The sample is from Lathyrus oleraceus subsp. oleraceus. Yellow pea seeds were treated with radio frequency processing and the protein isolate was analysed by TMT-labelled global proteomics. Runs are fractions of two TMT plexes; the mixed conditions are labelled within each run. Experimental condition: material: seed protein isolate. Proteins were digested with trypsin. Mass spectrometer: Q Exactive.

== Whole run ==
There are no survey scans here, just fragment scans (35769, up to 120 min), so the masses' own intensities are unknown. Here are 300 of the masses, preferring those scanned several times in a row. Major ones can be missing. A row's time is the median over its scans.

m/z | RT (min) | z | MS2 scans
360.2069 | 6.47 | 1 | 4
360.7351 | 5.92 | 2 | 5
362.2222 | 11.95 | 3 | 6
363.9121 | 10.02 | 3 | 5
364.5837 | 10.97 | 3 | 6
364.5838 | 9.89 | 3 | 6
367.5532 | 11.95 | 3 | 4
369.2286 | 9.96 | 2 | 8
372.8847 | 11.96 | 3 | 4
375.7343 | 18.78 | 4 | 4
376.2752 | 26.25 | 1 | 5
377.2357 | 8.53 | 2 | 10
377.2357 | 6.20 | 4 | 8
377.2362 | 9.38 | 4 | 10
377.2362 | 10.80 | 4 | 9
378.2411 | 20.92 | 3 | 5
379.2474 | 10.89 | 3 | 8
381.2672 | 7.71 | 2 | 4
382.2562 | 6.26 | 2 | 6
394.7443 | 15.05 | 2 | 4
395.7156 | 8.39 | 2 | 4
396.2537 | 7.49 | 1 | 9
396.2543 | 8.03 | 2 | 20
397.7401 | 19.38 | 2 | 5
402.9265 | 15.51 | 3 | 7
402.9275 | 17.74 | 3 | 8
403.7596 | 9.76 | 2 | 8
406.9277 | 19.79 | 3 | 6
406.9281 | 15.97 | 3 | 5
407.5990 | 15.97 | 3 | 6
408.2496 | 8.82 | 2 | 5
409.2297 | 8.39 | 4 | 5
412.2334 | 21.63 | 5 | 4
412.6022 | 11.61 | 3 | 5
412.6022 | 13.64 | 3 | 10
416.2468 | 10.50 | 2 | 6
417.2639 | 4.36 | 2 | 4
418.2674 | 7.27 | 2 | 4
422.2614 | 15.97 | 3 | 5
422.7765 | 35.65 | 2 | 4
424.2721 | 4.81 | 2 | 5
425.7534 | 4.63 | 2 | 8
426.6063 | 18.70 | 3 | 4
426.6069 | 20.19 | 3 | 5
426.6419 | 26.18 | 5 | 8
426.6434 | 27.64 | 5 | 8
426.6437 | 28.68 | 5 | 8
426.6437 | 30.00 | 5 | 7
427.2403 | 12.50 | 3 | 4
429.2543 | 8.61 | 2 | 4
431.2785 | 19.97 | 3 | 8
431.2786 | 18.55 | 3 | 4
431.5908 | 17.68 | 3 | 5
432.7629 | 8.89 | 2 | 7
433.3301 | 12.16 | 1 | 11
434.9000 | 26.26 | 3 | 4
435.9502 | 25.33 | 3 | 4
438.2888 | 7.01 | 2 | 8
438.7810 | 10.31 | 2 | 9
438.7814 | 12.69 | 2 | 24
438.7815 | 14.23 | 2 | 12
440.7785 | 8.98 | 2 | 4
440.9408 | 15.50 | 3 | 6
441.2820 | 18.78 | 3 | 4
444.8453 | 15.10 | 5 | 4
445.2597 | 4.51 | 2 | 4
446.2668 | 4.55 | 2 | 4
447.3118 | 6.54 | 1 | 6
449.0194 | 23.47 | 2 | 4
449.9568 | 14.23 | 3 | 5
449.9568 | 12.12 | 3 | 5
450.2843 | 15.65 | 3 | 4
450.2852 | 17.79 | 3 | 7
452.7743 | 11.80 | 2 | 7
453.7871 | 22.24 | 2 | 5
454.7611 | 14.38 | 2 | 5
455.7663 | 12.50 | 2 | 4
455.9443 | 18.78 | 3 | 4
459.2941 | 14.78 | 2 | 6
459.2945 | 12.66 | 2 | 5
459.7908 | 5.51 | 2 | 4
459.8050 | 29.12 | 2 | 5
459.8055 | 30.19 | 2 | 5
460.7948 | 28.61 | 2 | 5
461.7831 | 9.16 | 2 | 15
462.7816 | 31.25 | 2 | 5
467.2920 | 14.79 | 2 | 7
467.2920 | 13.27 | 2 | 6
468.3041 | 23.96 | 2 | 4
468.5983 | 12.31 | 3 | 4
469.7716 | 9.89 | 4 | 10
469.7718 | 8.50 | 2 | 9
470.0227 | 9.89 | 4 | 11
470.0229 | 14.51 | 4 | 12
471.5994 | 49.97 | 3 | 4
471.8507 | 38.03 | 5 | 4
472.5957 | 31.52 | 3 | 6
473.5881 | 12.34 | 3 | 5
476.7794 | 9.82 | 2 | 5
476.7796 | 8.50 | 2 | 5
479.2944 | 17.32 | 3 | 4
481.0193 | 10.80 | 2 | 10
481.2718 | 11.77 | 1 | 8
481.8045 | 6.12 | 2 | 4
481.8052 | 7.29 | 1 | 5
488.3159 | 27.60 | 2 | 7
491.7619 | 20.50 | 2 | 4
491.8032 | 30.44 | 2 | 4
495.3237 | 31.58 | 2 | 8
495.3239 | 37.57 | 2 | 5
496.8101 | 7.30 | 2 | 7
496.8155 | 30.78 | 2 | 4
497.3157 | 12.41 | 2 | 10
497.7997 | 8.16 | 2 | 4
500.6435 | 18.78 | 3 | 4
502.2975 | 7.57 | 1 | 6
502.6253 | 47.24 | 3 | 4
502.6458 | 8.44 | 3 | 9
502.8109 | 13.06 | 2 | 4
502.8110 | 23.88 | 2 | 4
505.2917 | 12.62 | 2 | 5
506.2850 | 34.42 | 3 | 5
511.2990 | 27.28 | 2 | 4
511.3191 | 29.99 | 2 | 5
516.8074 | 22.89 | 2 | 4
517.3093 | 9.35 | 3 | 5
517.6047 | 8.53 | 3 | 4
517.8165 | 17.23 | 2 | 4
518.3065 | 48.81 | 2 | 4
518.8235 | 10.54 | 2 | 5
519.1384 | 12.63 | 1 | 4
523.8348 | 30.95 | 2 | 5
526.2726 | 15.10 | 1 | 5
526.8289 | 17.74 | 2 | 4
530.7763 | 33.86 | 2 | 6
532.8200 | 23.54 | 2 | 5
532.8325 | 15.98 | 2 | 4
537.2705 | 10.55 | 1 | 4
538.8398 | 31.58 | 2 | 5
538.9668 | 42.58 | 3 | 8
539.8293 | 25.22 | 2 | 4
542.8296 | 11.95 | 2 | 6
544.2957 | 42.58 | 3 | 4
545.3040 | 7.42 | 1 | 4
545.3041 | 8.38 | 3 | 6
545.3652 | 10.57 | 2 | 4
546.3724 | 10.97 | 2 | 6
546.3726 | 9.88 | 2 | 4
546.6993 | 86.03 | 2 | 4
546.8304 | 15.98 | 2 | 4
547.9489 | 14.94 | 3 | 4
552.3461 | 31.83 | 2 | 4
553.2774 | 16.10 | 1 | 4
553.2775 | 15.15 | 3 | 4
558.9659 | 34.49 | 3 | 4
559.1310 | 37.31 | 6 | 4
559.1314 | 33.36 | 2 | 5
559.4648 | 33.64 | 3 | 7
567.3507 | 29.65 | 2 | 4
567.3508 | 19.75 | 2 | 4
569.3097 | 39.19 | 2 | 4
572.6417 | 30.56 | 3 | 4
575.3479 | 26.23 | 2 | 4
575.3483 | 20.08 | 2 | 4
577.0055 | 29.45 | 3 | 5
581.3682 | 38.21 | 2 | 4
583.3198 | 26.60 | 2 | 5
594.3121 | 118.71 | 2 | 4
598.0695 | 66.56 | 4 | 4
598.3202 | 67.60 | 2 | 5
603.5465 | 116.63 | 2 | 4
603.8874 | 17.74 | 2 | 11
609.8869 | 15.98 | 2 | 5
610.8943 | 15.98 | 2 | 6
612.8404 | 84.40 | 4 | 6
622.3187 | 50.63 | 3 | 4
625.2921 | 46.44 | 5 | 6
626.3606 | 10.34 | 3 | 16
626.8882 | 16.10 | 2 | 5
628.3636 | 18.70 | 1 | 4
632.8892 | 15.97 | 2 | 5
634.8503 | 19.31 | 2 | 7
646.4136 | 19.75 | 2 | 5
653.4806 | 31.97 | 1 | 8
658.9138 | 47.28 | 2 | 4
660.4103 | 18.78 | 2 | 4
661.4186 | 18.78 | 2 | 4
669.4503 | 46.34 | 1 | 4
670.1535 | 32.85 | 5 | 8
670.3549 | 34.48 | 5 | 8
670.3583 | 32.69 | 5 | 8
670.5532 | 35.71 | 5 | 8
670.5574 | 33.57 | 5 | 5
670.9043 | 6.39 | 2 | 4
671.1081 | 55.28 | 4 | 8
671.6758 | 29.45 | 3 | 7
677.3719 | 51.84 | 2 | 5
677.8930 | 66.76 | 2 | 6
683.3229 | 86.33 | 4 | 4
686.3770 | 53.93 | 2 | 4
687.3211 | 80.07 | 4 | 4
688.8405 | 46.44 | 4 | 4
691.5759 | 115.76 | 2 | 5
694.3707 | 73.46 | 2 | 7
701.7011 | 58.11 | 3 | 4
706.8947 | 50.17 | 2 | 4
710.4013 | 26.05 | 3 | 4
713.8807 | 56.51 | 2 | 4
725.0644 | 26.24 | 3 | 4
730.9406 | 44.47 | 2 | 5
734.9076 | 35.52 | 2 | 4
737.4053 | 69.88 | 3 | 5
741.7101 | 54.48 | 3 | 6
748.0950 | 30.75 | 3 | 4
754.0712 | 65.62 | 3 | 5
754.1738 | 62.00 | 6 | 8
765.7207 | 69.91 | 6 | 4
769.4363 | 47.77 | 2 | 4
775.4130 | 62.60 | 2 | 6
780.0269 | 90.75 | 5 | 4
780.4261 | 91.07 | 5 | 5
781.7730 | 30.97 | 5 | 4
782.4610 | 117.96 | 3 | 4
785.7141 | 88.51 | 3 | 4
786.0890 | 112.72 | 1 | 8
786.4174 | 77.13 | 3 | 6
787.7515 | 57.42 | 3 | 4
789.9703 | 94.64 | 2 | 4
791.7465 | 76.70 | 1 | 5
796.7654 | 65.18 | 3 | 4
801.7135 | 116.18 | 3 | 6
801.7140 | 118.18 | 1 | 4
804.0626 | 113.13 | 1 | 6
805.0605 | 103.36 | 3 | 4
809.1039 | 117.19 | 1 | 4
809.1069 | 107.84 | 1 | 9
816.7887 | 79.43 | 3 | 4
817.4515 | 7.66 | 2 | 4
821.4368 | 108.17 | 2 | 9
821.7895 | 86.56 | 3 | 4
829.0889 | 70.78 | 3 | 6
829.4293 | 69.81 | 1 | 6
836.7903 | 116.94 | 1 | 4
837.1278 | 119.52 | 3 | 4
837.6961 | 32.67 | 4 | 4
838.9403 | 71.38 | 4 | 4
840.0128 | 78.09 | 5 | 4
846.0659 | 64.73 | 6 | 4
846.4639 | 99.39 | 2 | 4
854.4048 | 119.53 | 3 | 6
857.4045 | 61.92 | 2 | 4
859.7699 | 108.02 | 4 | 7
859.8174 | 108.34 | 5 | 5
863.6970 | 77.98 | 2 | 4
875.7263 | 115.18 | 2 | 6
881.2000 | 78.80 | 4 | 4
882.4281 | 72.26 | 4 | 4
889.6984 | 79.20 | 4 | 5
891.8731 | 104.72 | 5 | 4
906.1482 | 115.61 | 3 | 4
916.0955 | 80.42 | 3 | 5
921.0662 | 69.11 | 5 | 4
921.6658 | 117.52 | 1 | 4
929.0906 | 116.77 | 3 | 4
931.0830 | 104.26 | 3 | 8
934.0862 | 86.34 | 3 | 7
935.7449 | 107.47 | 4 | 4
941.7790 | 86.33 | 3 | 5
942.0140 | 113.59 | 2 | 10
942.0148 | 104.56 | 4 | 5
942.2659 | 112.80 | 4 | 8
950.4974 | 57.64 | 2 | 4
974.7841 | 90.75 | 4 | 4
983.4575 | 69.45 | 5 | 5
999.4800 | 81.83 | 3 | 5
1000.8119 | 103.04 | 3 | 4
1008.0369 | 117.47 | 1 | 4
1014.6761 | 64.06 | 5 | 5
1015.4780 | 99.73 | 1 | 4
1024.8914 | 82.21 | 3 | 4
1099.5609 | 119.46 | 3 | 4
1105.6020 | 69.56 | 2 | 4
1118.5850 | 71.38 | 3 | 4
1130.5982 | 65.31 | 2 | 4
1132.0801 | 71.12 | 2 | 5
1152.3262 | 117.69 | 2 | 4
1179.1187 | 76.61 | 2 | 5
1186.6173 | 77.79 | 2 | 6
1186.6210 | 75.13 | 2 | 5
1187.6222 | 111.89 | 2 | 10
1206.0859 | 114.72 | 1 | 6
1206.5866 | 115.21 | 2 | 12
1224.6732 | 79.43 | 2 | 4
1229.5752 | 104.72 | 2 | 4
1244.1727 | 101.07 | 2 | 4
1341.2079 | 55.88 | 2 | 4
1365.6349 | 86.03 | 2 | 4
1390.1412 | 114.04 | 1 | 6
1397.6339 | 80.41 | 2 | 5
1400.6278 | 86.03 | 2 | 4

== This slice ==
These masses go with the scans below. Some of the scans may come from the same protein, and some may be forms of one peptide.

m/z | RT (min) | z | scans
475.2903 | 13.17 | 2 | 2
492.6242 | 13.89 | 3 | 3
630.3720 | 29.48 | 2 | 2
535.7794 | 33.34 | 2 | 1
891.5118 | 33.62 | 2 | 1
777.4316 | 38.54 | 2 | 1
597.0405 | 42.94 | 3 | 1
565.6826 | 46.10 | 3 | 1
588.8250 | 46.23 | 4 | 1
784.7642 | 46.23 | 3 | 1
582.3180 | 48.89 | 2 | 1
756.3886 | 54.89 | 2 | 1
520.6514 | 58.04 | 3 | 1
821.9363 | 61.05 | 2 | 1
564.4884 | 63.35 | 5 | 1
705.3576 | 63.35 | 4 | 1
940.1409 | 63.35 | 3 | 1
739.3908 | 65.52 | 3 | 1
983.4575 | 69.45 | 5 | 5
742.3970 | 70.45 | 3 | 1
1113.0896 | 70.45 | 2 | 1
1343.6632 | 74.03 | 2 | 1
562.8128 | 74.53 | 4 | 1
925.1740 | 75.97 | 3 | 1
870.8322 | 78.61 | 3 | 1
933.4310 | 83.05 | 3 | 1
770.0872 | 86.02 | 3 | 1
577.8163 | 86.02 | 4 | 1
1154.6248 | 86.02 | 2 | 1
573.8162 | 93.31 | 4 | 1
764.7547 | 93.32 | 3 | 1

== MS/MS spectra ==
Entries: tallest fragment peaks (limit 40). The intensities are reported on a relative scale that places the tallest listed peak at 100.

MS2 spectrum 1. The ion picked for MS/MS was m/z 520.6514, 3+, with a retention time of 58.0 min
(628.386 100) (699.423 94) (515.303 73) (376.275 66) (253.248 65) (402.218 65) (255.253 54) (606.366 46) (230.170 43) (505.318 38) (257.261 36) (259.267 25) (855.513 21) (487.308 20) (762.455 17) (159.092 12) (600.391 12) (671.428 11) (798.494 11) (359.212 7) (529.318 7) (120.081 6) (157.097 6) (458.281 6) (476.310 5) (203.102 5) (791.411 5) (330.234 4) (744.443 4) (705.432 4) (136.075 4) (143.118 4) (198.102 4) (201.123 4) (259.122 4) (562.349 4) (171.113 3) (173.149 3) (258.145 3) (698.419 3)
Ranked matches:
  (+229.16)-GDILAVGVTEK(+229.16) 99%
Protein: Cytosol aminopeptidase domain-containing protein (KIW84_040262, A0A9D4X719)
Ion assignments: 376.28 (y1); 505.32 (y2); 606.37 (y3); 705.43 (y4); 762.46 (y5); 402.22 (b2); 515.30 (b3); 628.39 (b4); 699.42 (b5); 798.49 (b6); 855.51 (b7); 744.44 (y5-H2O); 487.31 (a3); 600.39 (a4); 671.43 (a5); 143.12 (internal AV-CO); 157.10 (internal VG); 171.11 (internal AV); 201.12 (internal VT); 258.15 (internal GVT); 230.17 (cleaved tag)

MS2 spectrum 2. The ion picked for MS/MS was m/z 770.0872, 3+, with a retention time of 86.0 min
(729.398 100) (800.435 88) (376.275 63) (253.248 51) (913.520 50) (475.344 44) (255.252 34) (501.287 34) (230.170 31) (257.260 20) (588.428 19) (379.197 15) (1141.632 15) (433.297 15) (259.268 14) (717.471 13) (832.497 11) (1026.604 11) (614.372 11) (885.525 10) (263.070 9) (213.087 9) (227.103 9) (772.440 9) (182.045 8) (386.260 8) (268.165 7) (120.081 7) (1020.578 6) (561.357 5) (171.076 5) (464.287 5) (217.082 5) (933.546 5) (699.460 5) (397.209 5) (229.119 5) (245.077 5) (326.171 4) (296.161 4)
Ranked matches:
  (+229.16)-GVDLDALLDM(+15.99)STDELVK(+229.16) 99%
Protein: 40S ribosomal protein S15-4 (KIW84_061584, A0A9D4W5F4)
Ion assignments: 376.28 (y1); 475.34 (y2); 588.43 (y3); 717.47 (y4); 832.50 (y5); 933.55 (y6); 1020.58 (y7); 386.26 (b2); 501.29 (b3); 614.37 (b4); 729.40 (b5); 800.44 (b6); 913.52 (b7); 1026.60 (b8); 1141.63 (b9); 699.46 (y4-H2O); 772.44 (a6); 885.53 (a7); 217.08 (internal TD); 229.12 (internal DL); 245.08 (internal DE); 263.07 (internal DM(+15.99)); 230.17 (cleaved tag)

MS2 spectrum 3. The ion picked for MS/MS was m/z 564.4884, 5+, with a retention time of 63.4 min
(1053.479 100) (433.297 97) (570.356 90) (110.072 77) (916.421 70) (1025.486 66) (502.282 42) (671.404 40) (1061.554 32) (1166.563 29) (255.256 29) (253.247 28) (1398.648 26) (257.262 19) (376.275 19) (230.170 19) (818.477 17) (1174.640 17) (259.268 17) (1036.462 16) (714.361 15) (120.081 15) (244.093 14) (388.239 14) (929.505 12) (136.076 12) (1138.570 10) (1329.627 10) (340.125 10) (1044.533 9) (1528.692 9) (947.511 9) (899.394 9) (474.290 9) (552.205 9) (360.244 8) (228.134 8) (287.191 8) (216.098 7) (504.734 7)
Ranked matches:
  (+229.16)-GTNPDSDHIYSEVLNEFTHGK(+229.16) 99%
Protein: EF-hand domain-containing protein (KIW84_074077, A0A9D4VT33)
Ion assignments: 376.28 (y1); 433.30 (y2); 570.36 (y3); 671.40 (y4); 818.48 (y5); 947.51 (y6); 1061.55 (y7); 1174.64 (y8); 287.19 (b1); 388.24 (b2); 502.28 (b3); 714.36 (b5); 916.42 (b7); 1053.48 (b8); 1166.56 (b9); 1329.63 (b10); 929.51 (y6-H2O); 1044.53 (y7-NH3); 899.39 (b7-NH3); 1036.46 (b8-NH3); 1398.65 (b11-H2O); 360.24 (a2); 474.29 (a3); 1025.49 (a8); 1138.57 (a9); 216.10 (internal TN); 228.13 (internal LN); 244.09 (internal NE); 340.13 (internal SDH); 552.21 (internal PDSDH); 110.07 (imm H); 120.08 (imm F); 136.08 (imm Y); 230.17 (cleaved tag)

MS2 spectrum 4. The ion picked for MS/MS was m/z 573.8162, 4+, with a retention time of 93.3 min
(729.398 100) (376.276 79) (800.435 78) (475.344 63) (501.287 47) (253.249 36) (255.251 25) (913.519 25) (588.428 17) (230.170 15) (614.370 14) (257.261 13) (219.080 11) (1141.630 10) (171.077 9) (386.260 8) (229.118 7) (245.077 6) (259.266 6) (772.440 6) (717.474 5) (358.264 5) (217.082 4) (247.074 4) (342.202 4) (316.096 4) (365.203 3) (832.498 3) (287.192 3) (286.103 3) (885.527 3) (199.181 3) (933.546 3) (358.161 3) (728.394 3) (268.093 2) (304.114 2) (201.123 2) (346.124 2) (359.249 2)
Against scan 2, this peptide measures about 16.00 Da lighter. Shared peaks include that scan's b7, b9, y1, y2, y3, y4, y5 and y6.
Ranked matches:
  (+229.16)-GVDLDALLDMSTDELVK(+229.16) 99%
Protein: 40S ribosomal protein S15-4 (KIW84_061584, A0A9D4W5F4)
Ion assignments: 376.28 (y1); 475.34 (y2); 588.43 (y3); 717.47 (y4); 832.50 (y5); 933.55 (y6); 287.19 (b1); 386.26 (b2); 501.29 (b3); 614.37 (b4); 729.40 (b5); 800.44 (b6); 913.52 (b7); 1141.63 (b9); 359.25 (y1-NH3); 358.26 (a2); 772.44 (a6); 885.53 (a7); 201.12 (internal DL-CO); 217.08 (internal TD); 219.08 (internal MS); 229.12 (internal DL); 245.08 (internal DE); 247.07 (internal DM); 286.10 (internal STD-H2O); 304.11 (internal STD); 342.20 (internal LLD); 346.12 (internal TDE); 358.16 (internal DEL); 230.17 (cleaved tag)

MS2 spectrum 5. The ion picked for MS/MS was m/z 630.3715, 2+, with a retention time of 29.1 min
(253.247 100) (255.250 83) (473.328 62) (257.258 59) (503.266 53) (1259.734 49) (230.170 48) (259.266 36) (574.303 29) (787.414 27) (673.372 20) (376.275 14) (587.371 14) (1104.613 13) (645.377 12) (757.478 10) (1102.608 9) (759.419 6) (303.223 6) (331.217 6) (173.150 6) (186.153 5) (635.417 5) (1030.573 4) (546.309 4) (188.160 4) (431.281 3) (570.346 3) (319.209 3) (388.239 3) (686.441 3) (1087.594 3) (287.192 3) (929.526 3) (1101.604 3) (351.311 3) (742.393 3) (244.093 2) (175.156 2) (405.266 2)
Ranked matches:
  (+229.16)-TGDAVNPK(+229.16) 99%
Protein: RNA binding protein snu13 (KIW84_041349, A0A9D4XCE2)
Ion assignments: 376.28 (y1); 473.33 (y2); 587.37 (y3); 686.44 (y4); 757.48 (y5); 929.53 (y7); 331.22 (b1); 388.24 (b2); 503.27 (b3); 574.30 (b4); 673.37 (b5); 787.41 (b6); 570.35 (y3-NH3); 303.22 (a1); 546.31 (a4); 645.38 (a5); 759.42 (a6); 1259.73 (precursor); 244.09 (internal GDA); 230.17 (cleaved tag)

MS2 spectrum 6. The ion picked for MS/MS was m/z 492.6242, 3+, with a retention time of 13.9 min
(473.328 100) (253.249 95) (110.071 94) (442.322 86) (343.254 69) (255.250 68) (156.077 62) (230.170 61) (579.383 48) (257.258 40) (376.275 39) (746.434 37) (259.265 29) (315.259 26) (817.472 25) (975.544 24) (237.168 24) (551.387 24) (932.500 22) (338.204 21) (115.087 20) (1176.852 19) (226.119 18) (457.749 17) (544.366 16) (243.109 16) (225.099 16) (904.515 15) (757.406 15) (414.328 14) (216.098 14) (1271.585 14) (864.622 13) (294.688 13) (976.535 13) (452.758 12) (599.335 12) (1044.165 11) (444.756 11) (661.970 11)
Ranked matches:
  (+229.16)-RTESAASAPK(+229.16) 90%
Protein: Histone H2A.2 (P40281)
Ion assignments: 376.28 (y1); 473.33 (y2); 237.17 (y2++); 544.37 (y3); 932.50 (b7); 599.34 (b3-NH3); 757.41 (b5-NH3); 457.75 (b7-H2O++); 230.17 (cleaved tag)

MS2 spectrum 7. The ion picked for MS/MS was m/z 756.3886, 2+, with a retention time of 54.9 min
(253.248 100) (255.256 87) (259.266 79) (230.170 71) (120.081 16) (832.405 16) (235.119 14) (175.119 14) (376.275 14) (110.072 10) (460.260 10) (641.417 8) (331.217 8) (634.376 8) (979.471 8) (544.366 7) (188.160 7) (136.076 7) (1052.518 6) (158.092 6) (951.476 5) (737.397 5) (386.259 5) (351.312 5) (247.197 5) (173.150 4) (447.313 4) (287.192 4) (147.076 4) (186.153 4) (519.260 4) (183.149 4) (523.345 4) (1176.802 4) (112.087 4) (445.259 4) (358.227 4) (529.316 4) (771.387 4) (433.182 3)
Ranked matches:
  (+229.16)-TEWEGFVTGTR 99%
Protein: allantoinase (KIW84_015483, A0A9D5H0T8)
Ion assignments: 175.12 (y1); 737.40 (y7); 1052.52 (y9); 331.22 (b1); 460.26 (b2); 832.41 (b5); 979.47 (b6); 158.09 (y1-NH3); 951.48 (a6); 112.09 (imm R-NH3); 120.08 (imm F); 230.17 (cleaved tag)

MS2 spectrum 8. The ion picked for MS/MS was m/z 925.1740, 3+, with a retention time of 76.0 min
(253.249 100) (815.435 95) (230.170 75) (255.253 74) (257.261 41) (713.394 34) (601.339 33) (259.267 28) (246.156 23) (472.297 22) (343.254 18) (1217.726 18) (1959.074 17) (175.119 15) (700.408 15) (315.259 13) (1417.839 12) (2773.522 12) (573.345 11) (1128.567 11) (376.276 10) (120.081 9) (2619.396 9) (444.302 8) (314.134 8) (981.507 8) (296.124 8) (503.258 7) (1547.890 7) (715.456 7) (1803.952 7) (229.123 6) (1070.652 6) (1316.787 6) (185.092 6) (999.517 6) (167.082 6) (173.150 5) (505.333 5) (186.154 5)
Ranked matches:
  (+229.16)-LEEVDPSEVETVFK(+229.16)PLGAEAR 99%
Protein: 3-hydroxyisobutyryl-CoA hydrolase (KIW84_070375, A0A9D4VHU9)
Ion assignments: 175.12 (y1); 246.16 (y2); 503.26 (y5); 713.39 (y7); 1070.65 (y8); 1217.73 (y9); 1316.79 (y10); 1417.84 (y11); 1959.07 (y16); 343.25 (b1); 472.30 (b2); 601.34 (b3); 700.41 (b4); 815.44 (b5); 999.52 (b7); 1128.57 (b8); 981.51 (b7-H2O); 315.26 (a1); 444.30 (a2); 573.35 (a3); 167.08 (internal PS-H2O); 185.09 (internal PS); 296.12 (internal PSE-H2O); 314.13 (internal PSE); 505.33 (internal FK(+229.16)); 120.08 (imm F); 230.17 (cleaved tag)

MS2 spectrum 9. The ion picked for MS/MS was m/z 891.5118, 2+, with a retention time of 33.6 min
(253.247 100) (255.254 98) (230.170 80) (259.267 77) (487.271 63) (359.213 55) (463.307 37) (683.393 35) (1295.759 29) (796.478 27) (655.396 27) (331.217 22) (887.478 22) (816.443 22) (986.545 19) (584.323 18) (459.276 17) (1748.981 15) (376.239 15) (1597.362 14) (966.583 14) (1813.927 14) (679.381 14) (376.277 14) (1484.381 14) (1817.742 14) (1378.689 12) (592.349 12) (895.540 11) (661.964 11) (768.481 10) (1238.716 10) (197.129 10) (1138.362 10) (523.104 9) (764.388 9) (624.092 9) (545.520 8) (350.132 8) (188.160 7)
Ranked matches:
  (+229.16)-EQPVIVAHSESK(+229.16) 99%
Protein: EF-hand domain-containing protein (KIW84_074077, A0A9D4VT33)
Ion assignments: 376.28 (y1); 463.31 (y2); 592.35 (y3); 679.38 (y4); 816.44 (y5); 887.48 (y6); 986.55 (y7); 1295.76 (y10); 359.21 (b1); 487.27 (b2); 584.32 (b3); 683.39 (b4); 796.48 (b5); 895.54 (b6); 966.58 (b7); 331.22 (a1); 459.28 (a2); 655.40 (a4); 768.48 (a5); 197.13 (internal PV); 230.17 (cleaved tag)

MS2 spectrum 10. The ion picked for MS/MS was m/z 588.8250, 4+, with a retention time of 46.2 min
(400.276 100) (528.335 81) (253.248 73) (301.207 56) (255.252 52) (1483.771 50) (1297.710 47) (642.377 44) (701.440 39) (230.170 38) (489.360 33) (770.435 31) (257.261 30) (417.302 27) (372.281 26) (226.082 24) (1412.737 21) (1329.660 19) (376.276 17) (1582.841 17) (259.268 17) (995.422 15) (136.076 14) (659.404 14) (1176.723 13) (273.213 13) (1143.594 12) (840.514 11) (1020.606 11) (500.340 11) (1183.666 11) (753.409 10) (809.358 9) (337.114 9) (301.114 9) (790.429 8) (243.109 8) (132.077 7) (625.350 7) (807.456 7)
Ranked matches:
  (+229.16)-AVQNQVADNYYRPDLK(+229.16) 99%
Protein: 60S ribosomal protein L28-2 (KIW84_058102, A0A9D5ANL3)
Ion assignments: 376.28 (y1); 489.36 (y2); 701.44 (y4); 1020.61 (y6); 1183.67 (y7); 1297.71 (y8); 1412.74 (y9); 1483.77 (y10); 1582.84 (y11); 301.21 (b1); 400.28 (b2); 528.34 (b3); 642.38 (b4); 770.44 (b5); 840.51 (y5-NH3); 625.35 (b4-NH3); 753.41 (b5-NH3); 273.21 (a1); 372.28 (a2); 500.34 (a3); 243.11 (internal QN); 301.11 (internal ADN); 136.08 (imm Y); 230.17 (cleaved tag)

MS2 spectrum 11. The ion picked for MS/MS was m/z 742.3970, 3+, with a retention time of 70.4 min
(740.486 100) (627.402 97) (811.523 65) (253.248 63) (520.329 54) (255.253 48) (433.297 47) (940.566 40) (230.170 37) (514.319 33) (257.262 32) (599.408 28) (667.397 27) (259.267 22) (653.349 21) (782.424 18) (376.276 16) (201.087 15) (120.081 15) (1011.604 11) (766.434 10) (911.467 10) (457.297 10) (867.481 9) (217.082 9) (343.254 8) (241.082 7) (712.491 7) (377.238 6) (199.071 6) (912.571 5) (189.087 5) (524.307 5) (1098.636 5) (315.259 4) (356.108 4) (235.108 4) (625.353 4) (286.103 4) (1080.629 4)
Ranked matches:
  (+229.16)-LNGLLAEASSEEDFSGK(+229.16) 99%
Protein: Cytosol aminopeptidase domain-containing protein (KIW84_040262, A0A9D4X719)
Ion assignments: 376.28 (y1); 433.30 (y2); 520.33 (y3); 667.40 (y4); 782.42 (y5); 911.47 (y6); 343.25 (b1); 457.30 (b2); 514.32 (b3); 627.40 (b4); 740.49 (b5); 811.52 (b6); 940.57 (b7); 1011.60 (b8); 1098.64 (b9); 1080.63 (b9-H2O); 315.26 (a1); 599.41 (a4); 712.49 (a5); 912.57 (a7); 189.09 (internal SE-CO); 199.07 (internal SE-H2O); 201.09 (internal AE); 217.08 (internal SE); 235.11 (internal FS); 120.08 (imm F); 230.17 (cleaved tag)

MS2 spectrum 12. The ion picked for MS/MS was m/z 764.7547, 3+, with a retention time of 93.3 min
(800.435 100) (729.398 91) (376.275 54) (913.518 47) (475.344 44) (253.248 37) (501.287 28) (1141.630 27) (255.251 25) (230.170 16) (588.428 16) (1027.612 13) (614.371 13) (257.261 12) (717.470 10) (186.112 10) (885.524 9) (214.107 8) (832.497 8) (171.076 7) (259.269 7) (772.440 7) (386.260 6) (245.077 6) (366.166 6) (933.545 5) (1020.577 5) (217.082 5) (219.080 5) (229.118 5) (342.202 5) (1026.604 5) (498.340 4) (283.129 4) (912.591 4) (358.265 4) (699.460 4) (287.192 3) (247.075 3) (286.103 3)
Same neutral mass as scan 4, in a different charge state and at about the same time. Recurring here: scan 4's b7, b9, y1, y2, y3, y4, y5 and y6.
Ranked matches:
  (+229.16)-GVDLDALLDMSTDELVK(+229.16) 99%
Protein: 40S ribosomal protein S15-4 (KIW84_061584, A0A9D4W5F4)
Ion assignments: 376.28 (y1); 475.34 (y2); 588.43 (y3); 717.47 (y4); 832.50 (y5); 933.55 (y6); 1020.58 (y7); 287.19 (b1); 386.26 (b2); 501.29 (b3); 614.37 (b4); 729.40 (b5); 800.44 (b6); 913.52 (b7); 1026.60 (b8); 1141.63 (b9); 699.46 (y4-H2O); 358.27 (a2); 772.44 (a6); 885.52 (a7); 217.08 (internal TD); 219.08 (internal MS); 229.12 (internal DL); 245.08 (internal DE); 247.08 (internal DM); 342.20 (internal LLD); 230.17 (cleaved tag)

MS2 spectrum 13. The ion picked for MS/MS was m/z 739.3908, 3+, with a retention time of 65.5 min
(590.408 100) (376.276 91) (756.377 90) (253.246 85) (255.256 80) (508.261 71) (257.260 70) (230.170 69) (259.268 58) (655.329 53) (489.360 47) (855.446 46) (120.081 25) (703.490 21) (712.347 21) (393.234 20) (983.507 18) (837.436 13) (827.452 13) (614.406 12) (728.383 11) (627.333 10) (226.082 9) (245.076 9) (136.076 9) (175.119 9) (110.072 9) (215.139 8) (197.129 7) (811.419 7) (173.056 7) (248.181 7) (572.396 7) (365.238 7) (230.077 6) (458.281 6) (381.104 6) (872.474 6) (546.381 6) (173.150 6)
Ranked matches:
  (+229.16)-YDFTVQNDGDEITLK(+229.16) 99%
Protein: FAS1 domain-containing protein (KIW84_054729, A0A9D4WYP2)
Ion assignments: 376.28 (y1); 489.36 (y2); 590.41 (y3); 703.49 (y4); 393.23 (b1); 508.26 (b2); 655.33 (b3); 756.38 (b4); 855.45 (b5); 983.51 (b6); 572.40 (y3-H2O); 837.44 (b5-H2O); 365.24 (a1); 627.33 (a3); 728.38 (a4); 827.45 (a5); 173.06 (internal DG); 197.13 (internal IT-H2O); 215.14 (internal IT); 230.08 (internal ND); 245.08 (internal DE); 120.08 (imm F); 136.08 (imm Y); 230.17 (cleaved tag)

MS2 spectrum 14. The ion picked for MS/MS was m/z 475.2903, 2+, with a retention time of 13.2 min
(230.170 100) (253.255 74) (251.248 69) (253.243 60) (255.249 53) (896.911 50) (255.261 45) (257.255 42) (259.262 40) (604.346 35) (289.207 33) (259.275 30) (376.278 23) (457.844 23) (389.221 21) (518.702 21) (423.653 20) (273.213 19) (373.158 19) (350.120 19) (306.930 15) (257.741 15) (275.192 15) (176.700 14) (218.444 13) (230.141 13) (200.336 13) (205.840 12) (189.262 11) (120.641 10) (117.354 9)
Ranked matches: no confident match

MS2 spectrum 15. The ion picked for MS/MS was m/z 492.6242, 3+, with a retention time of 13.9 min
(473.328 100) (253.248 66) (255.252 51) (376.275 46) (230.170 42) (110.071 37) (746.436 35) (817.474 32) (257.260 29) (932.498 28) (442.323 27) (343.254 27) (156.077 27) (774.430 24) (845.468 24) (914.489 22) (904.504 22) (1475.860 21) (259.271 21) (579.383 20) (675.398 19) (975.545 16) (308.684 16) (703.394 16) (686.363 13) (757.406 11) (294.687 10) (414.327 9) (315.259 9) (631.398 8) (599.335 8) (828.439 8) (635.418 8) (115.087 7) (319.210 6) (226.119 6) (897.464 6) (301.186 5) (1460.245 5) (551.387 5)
Same precursor as scan 6 and at about the same time. Shared peaks include scan 6's b7, y1 and y2.
Ranked matches:
  (+229.16)-RTESAASAPK(+229.16) 99%
Protein: Histone H2A.2 (P40281)
Ion assignments: 376.28 (y1); 473.33 (y2); 631.40 (y4); 308.68 (b3++); 703.39 (b4); 774.43 (b5); 845.47 (b6); 932.50 (b7); 599.34 (b3-NH3); 686.36 (b4-NH3); 757.41 (b5-NH3); 828.44 (b6-NH3); 914.49 (b7-H2O); 675.40 (a4); 746.44 (a5); 817.47 (a6); 904.50 (a7); 1475.86 (precursor); 230.17 (cleaved tag)

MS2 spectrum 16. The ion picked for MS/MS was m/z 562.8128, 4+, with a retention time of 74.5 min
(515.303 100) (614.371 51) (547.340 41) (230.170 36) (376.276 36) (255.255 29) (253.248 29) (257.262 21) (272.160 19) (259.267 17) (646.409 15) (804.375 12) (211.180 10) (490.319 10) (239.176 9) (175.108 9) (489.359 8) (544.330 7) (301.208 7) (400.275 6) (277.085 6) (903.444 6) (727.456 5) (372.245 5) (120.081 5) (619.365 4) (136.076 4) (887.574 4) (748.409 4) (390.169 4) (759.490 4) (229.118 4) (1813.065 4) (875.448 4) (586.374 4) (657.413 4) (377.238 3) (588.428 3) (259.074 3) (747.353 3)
Ranked matches:
  (+229.16)-AVDVLDGSNIM(+15.99)ELVGNK(+229.16) 99%
Protein: EF-hand domain-containing protein (KIW84_074077, A0A9D4VT33)
Ion assignments: 376.28 (y1); 490.32 (y2); 547.34 (y3); 646.41 (y4); 759.49 (y5); 301.21 (b1); 400.28 (b2); 515.30 (b3); 614.37 (b4); 727.46 (b5); 586.37 (a4); 229.12 (internal LD); 259.07 (internal M(+15.99)E-H2O); 277.09 (internal M(+15.99)E); 390.17 (internal IM(+15.99)E); 230.17 (cleaved tag)

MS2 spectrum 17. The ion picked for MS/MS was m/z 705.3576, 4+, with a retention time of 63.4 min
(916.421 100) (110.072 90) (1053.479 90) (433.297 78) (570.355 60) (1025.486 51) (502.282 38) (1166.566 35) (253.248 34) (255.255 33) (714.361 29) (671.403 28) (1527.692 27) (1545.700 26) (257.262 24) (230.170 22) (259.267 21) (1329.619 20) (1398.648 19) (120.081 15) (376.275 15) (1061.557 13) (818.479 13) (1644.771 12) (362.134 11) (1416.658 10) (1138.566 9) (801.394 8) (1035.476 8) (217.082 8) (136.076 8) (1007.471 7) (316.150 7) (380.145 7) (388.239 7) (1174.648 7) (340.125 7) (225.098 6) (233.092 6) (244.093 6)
Same neutral mass as scan 3, in a different charge state and at about the same time. Recurring here: that scan's b10, y1, y2, y3, y4, y5, y7 and y8.
Ranked matches:
  (+229.16)-GTNPDSDHIYSEVLNEFTHGK(+229.16) 99%
Protein: EF-hand domain-containing protein (KIW84_074077, A0A9D4VT33)
Ion assignments: 376.28 (y1); 433.30 (y2); 570.36 (y3); 671.40 (y4); 818.48 (y5); 1061.56 (y7); 1174.65 (y8); 388.24 (b2); 502.28 (b3); 714.36 (b5); 801.39 (b6); 916.42 (b7); 1053.48 (b8); 1166.57 (b9); 1329.62 (b10); 1416.66 (b11); 1545.70 (b12); 1644.77 (b13); 1035.48 (b8-H2O); 1398.65 (b11-H2O); 1527.69 (b12-H2O); 1025.49 (a8); 1138.57 (a9); 217.08 (internal SE); 244.09 (internal NE); 316.15 (internal SEV); 340.13 (internal SDH); 362.13 (internal YSE-H2O); 380.15 (internal YSE); 110.07 (imm H); 120.08 (imm F); 136.08 (imm Y); 230.17 (cleaved tag)

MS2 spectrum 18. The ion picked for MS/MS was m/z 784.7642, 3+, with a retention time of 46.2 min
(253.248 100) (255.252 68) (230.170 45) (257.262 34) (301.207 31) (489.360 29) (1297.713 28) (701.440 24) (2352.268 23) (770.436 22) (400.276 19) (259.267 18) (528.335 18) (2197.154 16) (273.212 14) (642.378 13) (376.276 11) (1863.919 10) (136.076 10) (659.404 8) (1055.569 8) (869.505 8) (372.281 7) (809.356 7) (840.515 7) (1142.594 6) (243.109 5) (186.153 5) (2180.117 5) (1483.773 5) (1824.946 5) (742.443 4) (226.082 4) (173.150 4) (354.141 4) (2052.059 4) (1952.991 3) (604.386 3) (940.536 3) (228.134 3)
The same neutral mass as scan 10, at another charge and at about the same time. Shared peaks include scan 10's b3, b4, b5, y1, y2, y4, y8 and y10.
Ranked matches:
  (+229.16)-AVQNQVADNYYRPDLK(+229.16) 99%
Protein: 60S ribosomal protein L28-2 (KIW84_058102, A0A9D5ANL3)
Ion assignments: 376.28 (y1); 489.36 (y2); 604.39 (y3); 701.44 (y4); 1297.71 (y8); 1483.77 (y10); 1824.95 (y13); 1952.99 (y14); 2052.06 (y15); 301.21 (b1); 400.28 (b2); 528.34 (b3); 642.38 (b4); 770.44 (b5); 869.51 (b6); 940.54 (b7); 1055.57 (b8); 1863.92 (b14); 840.52 (y5-NH3); 273.21 (a1); 372.28 (a2); 742.44 (a5); 2352.27 (precursor); 228.13 (internal VQ); 243.11 (internal QN); 136.08 (imm Y); 230.17 (cleaved tag)

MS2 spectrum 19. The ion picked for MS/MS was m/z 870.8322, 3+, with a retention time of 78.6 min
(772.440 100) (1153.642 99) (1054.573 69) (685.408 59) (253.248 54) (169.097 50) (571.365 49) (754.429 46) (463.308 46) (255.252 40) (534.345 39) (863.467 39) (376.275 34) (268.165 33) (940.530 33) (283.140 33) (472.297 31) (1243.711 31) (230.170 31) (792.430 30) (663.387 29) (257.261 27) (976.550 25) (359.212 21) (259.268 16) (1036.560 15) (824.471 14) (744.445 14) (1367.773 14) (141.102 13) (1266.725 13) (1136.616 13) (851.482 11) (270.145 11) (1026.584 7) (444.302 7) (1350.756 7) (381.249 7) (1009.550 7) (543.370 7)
Ranked matches:
  (+229.16)-ELVNSPANVLTPAVLAEEASK(+229.16) 99%
Protein: Cytosol aminopeptidase domain-containing protein (KIW84_040262, A0A9D4X719)
Ion assignments: 376.28 (y1); 463.31 (y2); 534.35 (y3); 663.39 (y4); 792.43 (y5); 863.47 (y6); 976.55 (y7); 1243.71 (y10); 359.21 (b1); 472.30 (b2); 571.37 (b3); 685.41 (b4); 772.44 (b5); 940.53 (b7); 1054.57 (b8); 1153.64 (b9); 1266.73 (b10); 1367.77 (b11); 754.43 (b5-H2O); 851.48 (b6-H2O); 1036.56 (b8-H2O); 1136.62 (b9-NH3); 1350.76 (b11-NH3); 444.30 (a2); 543.37 (a3); 744.45 (a5); 1026.58 (a8); 141.10 (internal PA-CO); 169.10 (internal PA); 268.17 (internal PAV); 270.15 (internal TPA); 283.14 (internal PAN); 381.25 (internal PAVL); 230.17 (cleaved tag)

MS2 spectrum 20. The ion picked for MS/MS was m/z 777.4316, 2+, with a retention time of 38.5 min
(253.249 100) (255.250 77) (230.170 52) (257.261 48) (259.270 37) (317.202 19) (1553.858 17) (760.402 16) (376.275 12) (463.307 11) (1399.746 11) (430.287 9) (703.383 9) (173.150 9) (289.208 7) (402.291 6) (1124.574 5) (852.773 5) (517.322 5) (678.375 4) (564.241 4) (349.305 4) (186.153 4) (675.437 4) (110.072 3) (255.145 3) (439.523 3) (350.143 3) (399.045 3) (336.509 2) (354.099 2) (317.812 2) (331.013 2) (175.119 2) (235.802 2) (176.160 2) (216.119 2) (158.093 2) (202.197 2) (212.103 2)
Ranked matches:
  (+229.16)-SISEGGPYASK(+229.16) 95%
Protein: Exportin-1 (KIW84_073852, A0A9D4VSI0)
Ion assignments: 376.28 (y1); 463.31 (y2); 1124.57 (y9); 317.20 (b1); 430.29 (b2); 517.32 (b3); 703.38 (b5); 760.40 (b6); 289.21 (a1); 402.29 (a2); 1553.86 (precursor); 230.17 (cleaved tag)

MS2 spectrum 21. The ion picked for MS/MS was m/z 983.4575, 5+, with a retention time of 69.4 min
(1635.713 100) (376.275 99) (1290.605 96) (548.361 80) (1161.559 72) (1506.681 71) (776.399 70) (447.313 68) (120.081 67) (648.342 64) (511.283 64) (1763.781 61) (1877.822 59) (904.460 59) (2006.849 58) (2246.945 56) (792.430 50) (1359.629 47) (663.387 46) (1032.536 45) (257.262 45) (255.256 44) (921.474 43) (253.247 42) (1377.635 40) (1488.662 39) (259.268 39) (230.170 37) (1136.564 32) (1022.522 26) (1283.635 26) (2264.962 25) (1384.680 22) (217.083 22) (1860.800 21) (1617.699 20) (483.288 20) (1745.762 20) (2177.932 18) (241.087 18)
Ranked matches: unassigned
A peptide near this m/z would explain some peaks: (+229.16)-SGHHQQQEESEEQNEGNSVLSGFSSEFLAQTFNTEEDTAK(+229.16) [z=5] - 376.28 (y1); 447.31 (y2); 511.28 (b3); 548.36 (y3); 648.34 (b4); 663.39 (y4); 776.40 (b5); 792.43 (y5); 904.46 (b6); 921.47 (y6); 1022.52 (y7); 1136.56 (y8); 1161.56 (b8); 1283.64 (y9); 1290.61 (b9); 1377.64 (b10); 1384.68 (y10); 1506.68 (b11); 1635.71 (b12); 1763.78 (b13); 1877.82 (b14); 2177.93 (b17); 2264.96 (b18)

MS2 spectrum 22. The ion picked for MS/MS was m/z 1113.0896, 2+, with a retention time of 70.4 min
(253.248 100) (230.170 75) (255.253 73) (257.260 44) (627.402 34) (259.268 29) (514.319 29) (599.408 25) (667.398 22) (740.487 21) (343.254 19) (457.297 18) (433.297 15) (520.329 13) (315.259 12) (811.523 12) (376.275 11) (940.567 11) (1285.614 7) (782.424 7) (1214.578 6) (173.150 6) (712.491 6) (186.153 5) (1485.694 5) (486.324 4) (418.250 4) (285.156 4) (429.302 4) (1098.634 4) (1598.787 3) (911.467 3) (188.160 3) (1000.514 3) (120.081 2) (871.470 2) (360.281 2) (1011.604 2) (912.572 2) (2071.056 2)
Same neutral mass as scan 11, at another charge and at about the same time. Recurring here: scan 11's b8, b9, y1, y2, y3, y4, y5 and y6.
Ranked matches:
  (+229.16)-LNGLLAEASSEEDFSGK(+229.16) 99%
Protein: Cytosol aminopeptidase domain-containing protein (KIW84_040262, A0A9D4X719)
Ion assignments: 376.28 (y1); 433.30 (y2); 520.33 (y3); 667.40 (y4); 782.42 (y5); 911.47 (y6); 1214.58 (y9); 1285.61 (y10); 1485.69 (y12); 1598.79 (y13); 343.25 (b1); 457.30 (b2); 514.32 (b3); 627.40 (b4); 740.49 (b5); 811.52 (b6); 940.57 (b7); 1011.60 (b8); 1098.63 (b9); 315.26 (a1); 429.30 (a2); 486.32 (a3); 599.41 (a4); 712.49 (a5); 912.57 (a7); 285.16 (internal NGL); 120.08 (imm F); 230.17 (cleaved tag)

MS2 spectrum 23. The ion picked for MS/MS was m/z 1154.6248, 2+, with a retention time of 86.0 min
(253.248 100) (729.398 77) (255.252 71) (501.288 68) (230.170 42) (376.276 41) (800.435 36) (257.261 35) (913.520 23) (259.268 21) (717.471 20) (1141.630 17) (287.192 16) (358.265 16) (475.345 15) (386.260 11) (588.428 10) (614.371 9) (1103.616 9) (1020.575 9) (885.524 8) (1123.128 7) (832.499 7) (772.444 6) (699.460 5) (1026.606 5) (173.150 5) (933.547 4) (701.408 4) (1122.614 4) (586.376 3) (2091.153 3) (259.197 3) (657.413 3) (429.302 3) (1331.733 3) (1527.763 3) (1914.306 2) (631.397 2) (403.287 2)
Same neutral mass as scan 2, in a different charge state and at about the same time. Shared peaks include that scan's b9, y1, y2, y3, y4, y5, y6 and y7.
Ranked matches:
  (+229.16)-GVDLDALLDM(+15.99)STDELVK(+229.16) 99%
Protein: 40S ribosomal protein S15-4 (KIW84_061584, A0A9D4W5F4)
Ion assignments: 376.28 (y1); 475.35 (y2); 588.43 (y3); 717.47 (y4); 832.50 (y5); 933.55 (y6); 1020.58 (y7); 287.19 (b1); 386.26 (b2); 501.29 (b3); 614.37 (b4); 729.40 (b5); 800.44 (b6); 913.52 (b7); 1026.61 (b8); 1141.63 (b9); 699.46 (y4-H2O); 1103.62 (y8-CH4SO); 1331.73 (y10-CH4SO); 259.20 (a1); 358.27 (a2); 586.38 (a4); 701.41 (a5); 772.44 (a6); 885.52 (a7); 230.17 (cleaved tag)

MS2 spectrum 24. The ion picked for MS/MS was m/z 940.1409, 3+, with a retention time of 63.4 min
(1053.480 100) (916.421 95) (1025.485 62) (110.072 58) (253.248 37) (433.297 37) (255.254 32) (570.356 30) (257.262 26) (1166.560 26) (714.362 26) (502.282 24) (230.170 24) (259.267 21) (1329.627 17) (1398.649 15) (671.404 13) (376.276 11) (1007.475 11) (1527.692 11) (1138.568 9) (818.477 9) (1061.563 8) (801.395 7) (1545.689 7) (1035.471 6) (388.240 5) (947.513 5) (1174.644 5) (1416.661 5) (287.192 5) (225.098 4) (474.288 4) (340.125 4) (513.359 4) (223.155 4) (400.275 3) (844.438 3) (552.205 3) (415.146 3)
The same neutral mass as scan 17, at another charge and at about the same time. Shared peaks include that scan's b12, y1, y2, y3, y4, y5, y7 and y8.
Ranked matches:
  (+229.16)-GTNPDSDHIYSEVLNEFTHGK(+229.16) 99%
Protein: EF-hand domain-containing protein (KIW84_074077, A0A9D4VT33)
Ion assignments: 376.28 (y1); 433.30 (y2); 570.36 (y3); 671.40 (y4); 818.48 (y5); 947.51 (y6); 1061.56 (y7); 1174.64 (y8); 287.19 (b1); 388.24 (b2); 502.28 (b3); 714.36 (b5); 801.40 (b6); 916.42 (b7); 1053.48 (b8); 1166.56 (b9); 1329.63 (b10); 1416.66 (b11); 1545.69 (b12); 1035.47 (b8-H2O); 1398.65 (b11-H2O); 1527.69 (b12-H2O); 474.29 (a3); 1025.49 (a8); 1138.57 (a9); 340.13 (internal SDH); 415.15 (internal PDSD); 552.21 (internal PDSDH); 110.07 (imm H); 230.17 (cleaved tag)

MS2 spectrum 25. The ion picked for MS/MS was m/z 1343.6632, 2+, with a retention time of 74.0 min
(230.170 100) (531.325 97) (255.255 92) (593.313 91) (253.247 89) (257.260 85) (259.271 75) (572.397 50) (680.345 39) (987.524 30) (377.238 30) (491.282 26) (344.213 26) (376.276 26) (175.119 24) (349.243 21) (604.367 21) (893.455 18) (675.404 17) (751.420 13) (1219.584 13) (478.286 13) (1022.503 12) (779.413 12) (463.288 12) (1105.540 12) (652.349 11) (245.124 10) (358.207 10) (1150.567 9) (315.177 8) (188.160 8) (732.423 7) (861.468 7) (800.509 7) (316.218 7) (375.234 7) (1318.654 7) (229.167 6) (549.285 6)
Ranked matches:
  (+229.16)-FTDSVNEQFSSLDLNNDGVLSR 99%
Protein: EF-hand domain-containing protein (KIW84_044709, A0A9D4XIE0)
Ion assignments: 175.12 (y1); 375.23 (y3); 531.33 (y5); 987.52 (y9); 377.24 (b1); 478.29 (b2); 593.31 (b3); 680.35 (b4); 779.41 (b5); 893.46 (b6); 1022.50 (b7); 1150.57 (b8); 245.12 (y2-NH3); 358.21 (y3-NH3); 349.24 (a1); 652.35 (a4); 751.42 (a5); 230.17 (cleaved tag)

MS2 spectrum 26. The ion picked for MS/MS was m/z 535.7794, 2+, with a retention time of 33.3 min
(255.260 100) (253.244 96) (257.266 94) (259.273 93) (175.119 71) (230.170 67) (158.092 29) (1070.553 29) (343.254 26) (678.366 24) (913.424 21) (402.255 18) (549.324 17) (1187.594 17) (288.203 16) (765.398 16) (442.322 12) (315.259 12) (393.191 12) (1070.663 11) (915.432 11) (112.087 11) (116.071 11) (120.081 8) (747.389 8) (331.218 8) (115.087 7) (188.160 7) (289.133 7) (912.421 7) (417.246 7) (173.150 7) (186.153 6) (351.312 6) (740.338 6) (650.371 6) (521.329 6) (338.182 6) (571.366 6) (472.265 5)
Ranked matches:
  (+229.16)-TAFESMR 99%
Protein: EF-hand domain-containing protein (KIW84_044709, A0A9D4XIE0)
Ion assignments: 175.12 (y1); 393.19 (y3); 740.34 (y6); 331.22 (b1); 402.26 (b2); 549.32 (b3); 678.37 (b4); 765.40 (b5); 158.09 (y1-NH3); 289.13 (y2-NH3); 747.39 (b5-H2O); 521.33 (a3); 650.37 (a4); 1070.55 (precursor); 112.09 (imm R-NH3); 120.08 (imm F); 230.17 (cleaved tag)

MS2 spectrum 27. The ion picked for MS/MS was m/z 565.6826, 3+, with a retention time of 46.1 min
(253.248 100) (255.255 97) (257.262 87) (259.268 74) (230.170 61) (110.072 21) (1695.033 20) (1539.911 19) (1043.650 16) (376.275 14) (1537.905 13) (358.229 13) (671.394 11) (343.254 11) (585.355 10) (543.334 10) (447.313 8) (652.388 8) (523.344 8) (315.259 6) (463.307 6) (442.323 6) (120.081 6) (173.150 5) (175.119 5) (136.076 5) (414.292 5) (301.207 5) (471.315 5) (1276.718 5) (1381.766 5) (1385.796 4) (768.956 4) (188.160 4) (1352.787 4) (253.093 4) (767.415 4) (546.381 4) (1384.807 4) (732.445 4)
Ranked matches:
  (+229.16)-LVK(+229.16)EDEFK(+229.16) 90%
Protein: EF-hand domain-containing protein (KIW84_074077, A0A9D4VT33)
Ion assignments: 376.28 (y1); 523.34 (y2); 652.39 (y3); 767.42 (y4); 1352.79 (y7); 343.25 (b1); 442.32 (b2); 1043.65 (b5); 315.26 (a1); 1695.03 (precursor); 120.08 (imm F); 230.17 (cleaved tag)

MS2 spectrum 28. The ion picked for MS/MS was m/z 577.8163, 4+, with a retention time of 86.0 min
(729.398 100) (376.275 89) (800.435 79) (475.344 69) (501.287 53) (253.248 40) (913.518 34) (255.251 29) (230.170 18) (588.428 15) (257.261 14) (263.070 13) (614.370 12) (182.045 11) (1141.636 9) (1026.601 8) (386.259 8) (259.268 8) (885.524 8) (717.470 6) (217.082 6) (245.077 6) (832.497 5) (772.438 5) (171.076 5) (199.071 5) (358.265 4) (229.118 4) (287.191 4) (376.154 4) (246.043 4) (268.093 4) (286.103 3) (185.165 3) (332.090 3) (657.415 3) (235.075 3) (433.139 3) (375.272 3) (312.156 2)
The same neutral mass as scan 23, at another charge and at about the same time. Shared peaks include that scan's b7, b8, b9, y1, y2, y3, y4 and y5.
Ranked matches:
  (+229.16)-GVDLDALLDM(+15.99)STDELVK(+229.16) 99%
Protein: 40S ribosomal protein S15-4 (KIW84_061584, A0A9D4W5F4)
Ion assignments: 376.28 (y1); 475.34 (y2); 588.43 (y3); 717.47 (y4); 832.50 (y5); 287.19 (b1); 386.26 (b2); 501.29 (b3); 614.37 (b4); 729.40 (b5); 800.44 (b6); 913.52 (b7); 1026.60 (b8); 1141.64 (b9); 358.27 (a2); 772.44 (a6); 885.52 (a7); 199.07 (internal TD-H2O); 217.08 (internal TD); 229.12 (internal DL); 235.08 (internal M(+15.99)S); 245.08 (internal DE); 263.07 (internal DM(+15.99)); 376.15 (internal LDM(+15.99)); 230.17 (cleaved tag)

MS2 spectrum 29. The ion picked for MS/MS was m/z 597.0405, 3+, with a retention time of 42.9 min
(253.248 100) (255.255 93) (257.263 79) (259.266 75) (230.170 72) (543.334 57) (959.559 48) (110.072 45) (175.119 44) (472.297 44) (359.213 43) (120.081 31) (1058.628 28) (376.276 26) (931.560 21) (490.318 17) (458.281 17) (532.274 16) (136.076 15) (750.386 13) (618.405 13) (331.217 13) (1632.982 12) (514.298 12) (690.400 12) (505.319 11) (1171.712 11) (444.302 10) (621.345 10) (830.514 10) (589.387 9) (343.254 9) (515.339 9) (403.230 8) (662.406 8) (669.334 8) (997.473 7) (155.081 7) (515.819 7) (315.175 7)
Ranked matches:
  (+229.16)-DK(+229.16)QEVIIEK(+229.16) 90%
Protein: Translation machinery-associated protein 22 (KIW84_013891, A0A9D5BLD0)
Ion assignments: 376.28 (y1); 505.32 (y2); 618.41 (y3); 830.51 (b3); 959.56 (b4); 1058.63 (b5); 1171.71 (b6); 931.56 (a4); 230.17 (cleaved tag)

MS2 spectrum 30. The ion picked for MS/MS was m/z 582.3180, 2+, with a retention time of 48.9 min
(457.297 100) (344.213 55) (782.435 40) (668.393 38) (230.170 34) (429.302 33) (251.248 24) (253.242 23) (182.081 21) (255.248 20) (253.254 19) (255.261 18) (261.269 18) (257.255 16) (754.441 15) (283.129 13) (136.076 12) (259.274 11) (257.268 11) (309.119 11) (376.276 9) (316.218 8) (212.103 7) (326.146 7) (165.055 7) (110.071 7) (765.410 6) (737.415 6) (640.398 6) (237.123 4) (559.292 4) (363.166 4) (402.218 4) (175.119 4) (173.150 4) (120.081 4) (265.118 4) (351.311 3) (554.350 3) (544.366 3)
Ranked matches:
  (+229.16)-NLPNNVTY 99%
Protein: Cytoplasmic 60S subunit biogenesis factor REI1 1 (KIW84_060892, A0A9D5A5X3)
Ion assignments: 182.08 (y1); 283.13 (y2); 344.21 (b1); 457.30 (b2); 554.35 (b3); 668.39 (b4); 782.44 (b5); 265.12 (y2-H2O); 765.41 (b5-NH3); 316.22 (a1); 429.30 (a2); 640.40 (a4); 754.44 (a5); 212.10 (internal PN); 326.15 (internal PNN); 136.08 (imm Y); 230.17 (cleaved tag)

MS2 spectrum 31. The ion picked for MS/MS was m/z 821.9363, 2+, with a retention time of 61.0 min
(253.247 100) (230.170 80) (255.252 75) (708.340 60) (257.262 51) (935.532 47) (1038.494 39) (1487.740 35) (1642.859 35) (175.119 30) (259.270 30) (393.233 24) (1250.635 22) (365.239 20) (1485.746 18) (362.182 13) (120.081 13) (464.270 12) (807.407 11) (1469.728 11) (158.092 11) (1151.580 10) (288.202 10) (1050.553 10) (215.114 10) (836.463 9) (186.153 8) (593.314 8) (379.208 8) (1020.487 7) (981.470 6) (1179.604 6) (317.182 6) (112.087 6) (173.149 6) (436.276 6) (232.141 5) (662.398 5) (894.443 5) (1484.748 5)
Ranked matches:
  (+229.16)-YAEDVSSGIIFGR 99%
Protein: Cytosol aminopeptidase domain-containing protein (KIW84_040262, A0A9D4X719)
Ion assignments: 175.12 (y1); 232.14 (y2); 379.21 (y3); 662.40 (y6); 836.46 (y8); 935.53 (y9); 1050.55 (y10); 1179.60 (y11); 1250.64 (y12); 393.23 (b1); 464.27 (b2); 593.31 (b3); 708.34 (b4); 807.41 (b5); 894.44 (b6); 981.47 (b7); 1038.49 (b8); 1151.58 (b9); 158.09 (y1-NH3); 215.11 (y2-NH3); 362.18 (y3-NH3); 1020.49 (b8-H2O); 365.24 (a1); 436.28 (a2); 1642.86 (precursor); 112.09 (imm R-NH3); 120.08 (imm F); 230.17 (cleaved tag)

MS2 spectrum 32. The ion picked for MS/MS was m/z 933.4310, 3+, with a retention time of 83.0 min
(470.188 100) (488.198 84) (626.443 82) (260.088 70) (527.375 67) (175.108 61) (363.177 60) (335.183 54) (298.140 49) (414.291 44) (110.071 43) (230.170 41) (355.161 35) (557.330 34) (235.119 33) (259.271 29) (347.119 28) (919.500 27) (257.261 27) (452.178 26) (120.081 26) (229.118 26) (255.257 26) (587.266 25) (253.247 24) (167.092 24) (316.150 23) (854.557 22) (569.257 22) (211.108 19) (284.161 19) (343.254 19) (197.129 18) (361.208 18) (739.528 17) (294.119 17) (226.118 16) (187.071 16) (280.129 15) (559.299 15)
Ranked matches: none found

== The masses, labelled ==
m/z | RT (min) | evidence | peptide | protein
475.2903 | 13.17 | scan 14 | no label | -
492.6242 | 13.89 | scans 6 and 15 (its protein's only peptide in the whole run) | (+229.16)-RTESAASAPK(+229.16) | Histone H2A.2 (P40281) (rests on one peptide)
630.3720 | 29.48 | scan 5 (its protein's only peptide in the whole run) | (+229.16)-TGDAVNPK(+229.16) | RNA binding protein snu13 (A0A9D4XCE2) (rests on one peptide)
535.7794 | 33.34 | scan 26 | (+229.16)-TAFESMR | EF-hand domain-containing protein (A0A9D4XIE0)
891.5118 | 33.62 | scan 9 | (+229.16)-EQPVIVAHSESK(+229.16) | EF-hand domain-containing protein (A0A9D4VT33)
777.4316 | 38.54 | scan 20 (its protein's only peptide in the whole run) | (+229.16)-SISEGGPYASK(+229.16) | Exportin-1 (A0A9D4VSI0) (rests on one peptide)
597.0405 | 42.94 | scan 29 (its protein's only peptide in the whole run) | (+229.16)-DK(+229.16)QEVIIEK(+229.16) | Translation machinery-associated protein 22 (A0A9D5BLD0) (rests on one peptide)
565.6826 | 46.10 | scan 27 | (+229.16)-LVK(+229.16)EDEFK(+229.16) | EF-hand domain-containing protein (A0A9D4VT33)
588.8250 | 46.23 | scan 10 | (+229.16)-AVQNQVADNYYRPDLK(+229.16) | 60S ribosomal protein L28-2 (A0A9D5ANL3)
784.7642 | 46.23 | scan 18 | (+229.16)-AVQNQVADNYYRPDLK(+229.16) | 60S ribosomal protein L28-2 (A0A9D5ANL3)
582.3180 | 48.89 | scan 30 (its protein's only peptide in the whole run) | (+229.16)-NLPNNVTY | Cytoplasmic 60S subunit biogenesis factor REI1 1 (A0A9D5A5X3) (rests on one peptide)
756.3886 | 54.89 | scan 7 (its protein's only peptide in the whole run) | (+229.16)-TEWEGFVTGTR | allantoinase (A0A9D5H0T8) (rests on one peptide)
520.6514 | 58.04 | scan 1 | (+229.16)-GDILAVGVTEK(+229.16) | Cytosol aminopeptidase domain-containing protein (A0A9D4X719)
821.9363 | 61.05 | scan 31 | (+229.16)-YAEDVSSGIIFGR | Cytosol aminopeptidase domain-containing protein (A0A9D4X719)
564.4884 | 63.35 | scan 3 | (+229.16)-GTNPDSDHIYSEVLNEFTHGK(+229.16) | EF-hand domain-containing protein (A0A9D4VT33)
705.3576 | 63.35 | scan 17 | (+229.16)-GTNPDSDHIYSEVLNEFTHGK(+229.16) | EF-hand domain-containing protein (A0A9D4VT33)
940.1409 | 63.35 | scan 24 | (+229.16)-GTNPDSDHIYSEVLNEFTHGK(+229.16) | EF-hand domain-containing protein (A0A9D4VT33)
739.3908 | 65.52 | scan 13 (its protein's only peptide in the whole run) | (+229.16)-YDFTVQNDGDEITLK(+229.16) | FAS1 domain-containing protein (A0A9D4WYP2) (rests on one peptide)
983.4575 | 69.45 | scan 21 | no label | -
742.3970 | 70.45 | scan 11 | (+229.16)-LNGLLAEASSEEDFSGK(+229.16) | Cytosol aminopeptidase domain-containing protein (A0A9D4X719)
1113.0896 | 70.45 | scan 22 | (+229.16)-LNGLLAEASSEEDFSGK(+229.16) | Cytosol aminopeptidase domain-containing protein (A0A9D4X719)
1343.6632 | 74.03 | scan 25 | (+229.16)-FTDSVNEQFSSLDLNNDGVLSR | EF-hand domain-containing protein (A0A9D4XIE0)
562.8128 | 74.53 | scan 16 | (+229.16)-AVDVLDGSNIM(+15.99)ELVGNK(+229.16) | EF-hand domain-containing protein (A0A9D4VT33)
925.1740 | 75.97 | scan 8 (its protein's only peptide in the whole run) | (+229.16)-LEEVDPSEVETVFK(+229.16)PLGAEAR | 3-hydroxyisobutyryl-CoA hydrolase (A0A9D4VHU9) (rests on one peptide)
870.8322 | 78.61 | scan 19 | (+229.16)-ELVNSPANVLTPAVLAEEASK(+229.16) | Cytosol aminopeptidase domain-containing protein (A0A9D4X719)
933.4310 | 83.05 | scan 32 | no label | -
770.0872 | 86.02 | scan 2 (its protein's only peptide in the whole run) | (+229.16)-GVDLDALLDM(+15.99)STDELVK(+229.16) | 40S ribosomal protein S15-4 (A0A9D4W5F4) (rests on one peptide)
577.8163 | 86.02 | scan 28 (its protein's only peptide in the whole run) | (+229.16)-GVDLDALLDM(+15.99)STDELVK(+229.16) | 40S ribosomal protein S15-4 (A0A9D4W5F4) (rests on one peptide)
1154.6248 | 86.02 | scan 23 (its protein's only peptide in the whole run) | (+229.16)-GVDLDALLDM(+15.99)STDELVK(+229.16) | 40S ribosomal protein S15-4 (A0A9D4W5F4) (rests on one peptide)
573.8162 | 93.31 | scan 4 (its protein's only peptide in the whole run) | (+229.16)-GVDLDALLDMSTDELVK(+229.16) | 40S ribosomal protein S15-4 (A0A9D4W5F4) (rests on one peptide)
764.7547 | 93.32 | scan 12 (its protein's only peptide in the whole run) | (+229.16)-GVDLDALLDMSTDELVK(+229.16) | 40S ribosomal protein S15-4 (A0A9D4W5F4) (rests on one peptide)

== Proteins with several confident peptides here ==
- Scans 1, 11, 19, 22 and 31: 4 peptides of Cytosol aminopeptidase domain-containing protein (KIW84_040262, A0A9D4X719). These scans cover residues 85-95, 117-133 and 249-282 of its 574 residues.
- Scans 3, 9, 16, 17, 24 and 27: 4 peptides of EF-hand domain-containing protein (KIW84_074077, A0A9D4VT33). These scans cover residues 8-24, 68-88, 222-233 and 313-320 of its 369 residues.
- Scans 25 and 26: 2 peptides of EF-hand domain-containing protein (KIW84_044709, A0A9D4XIE0). These scans cover residues 21-42 and 47-53 of its 141 residues.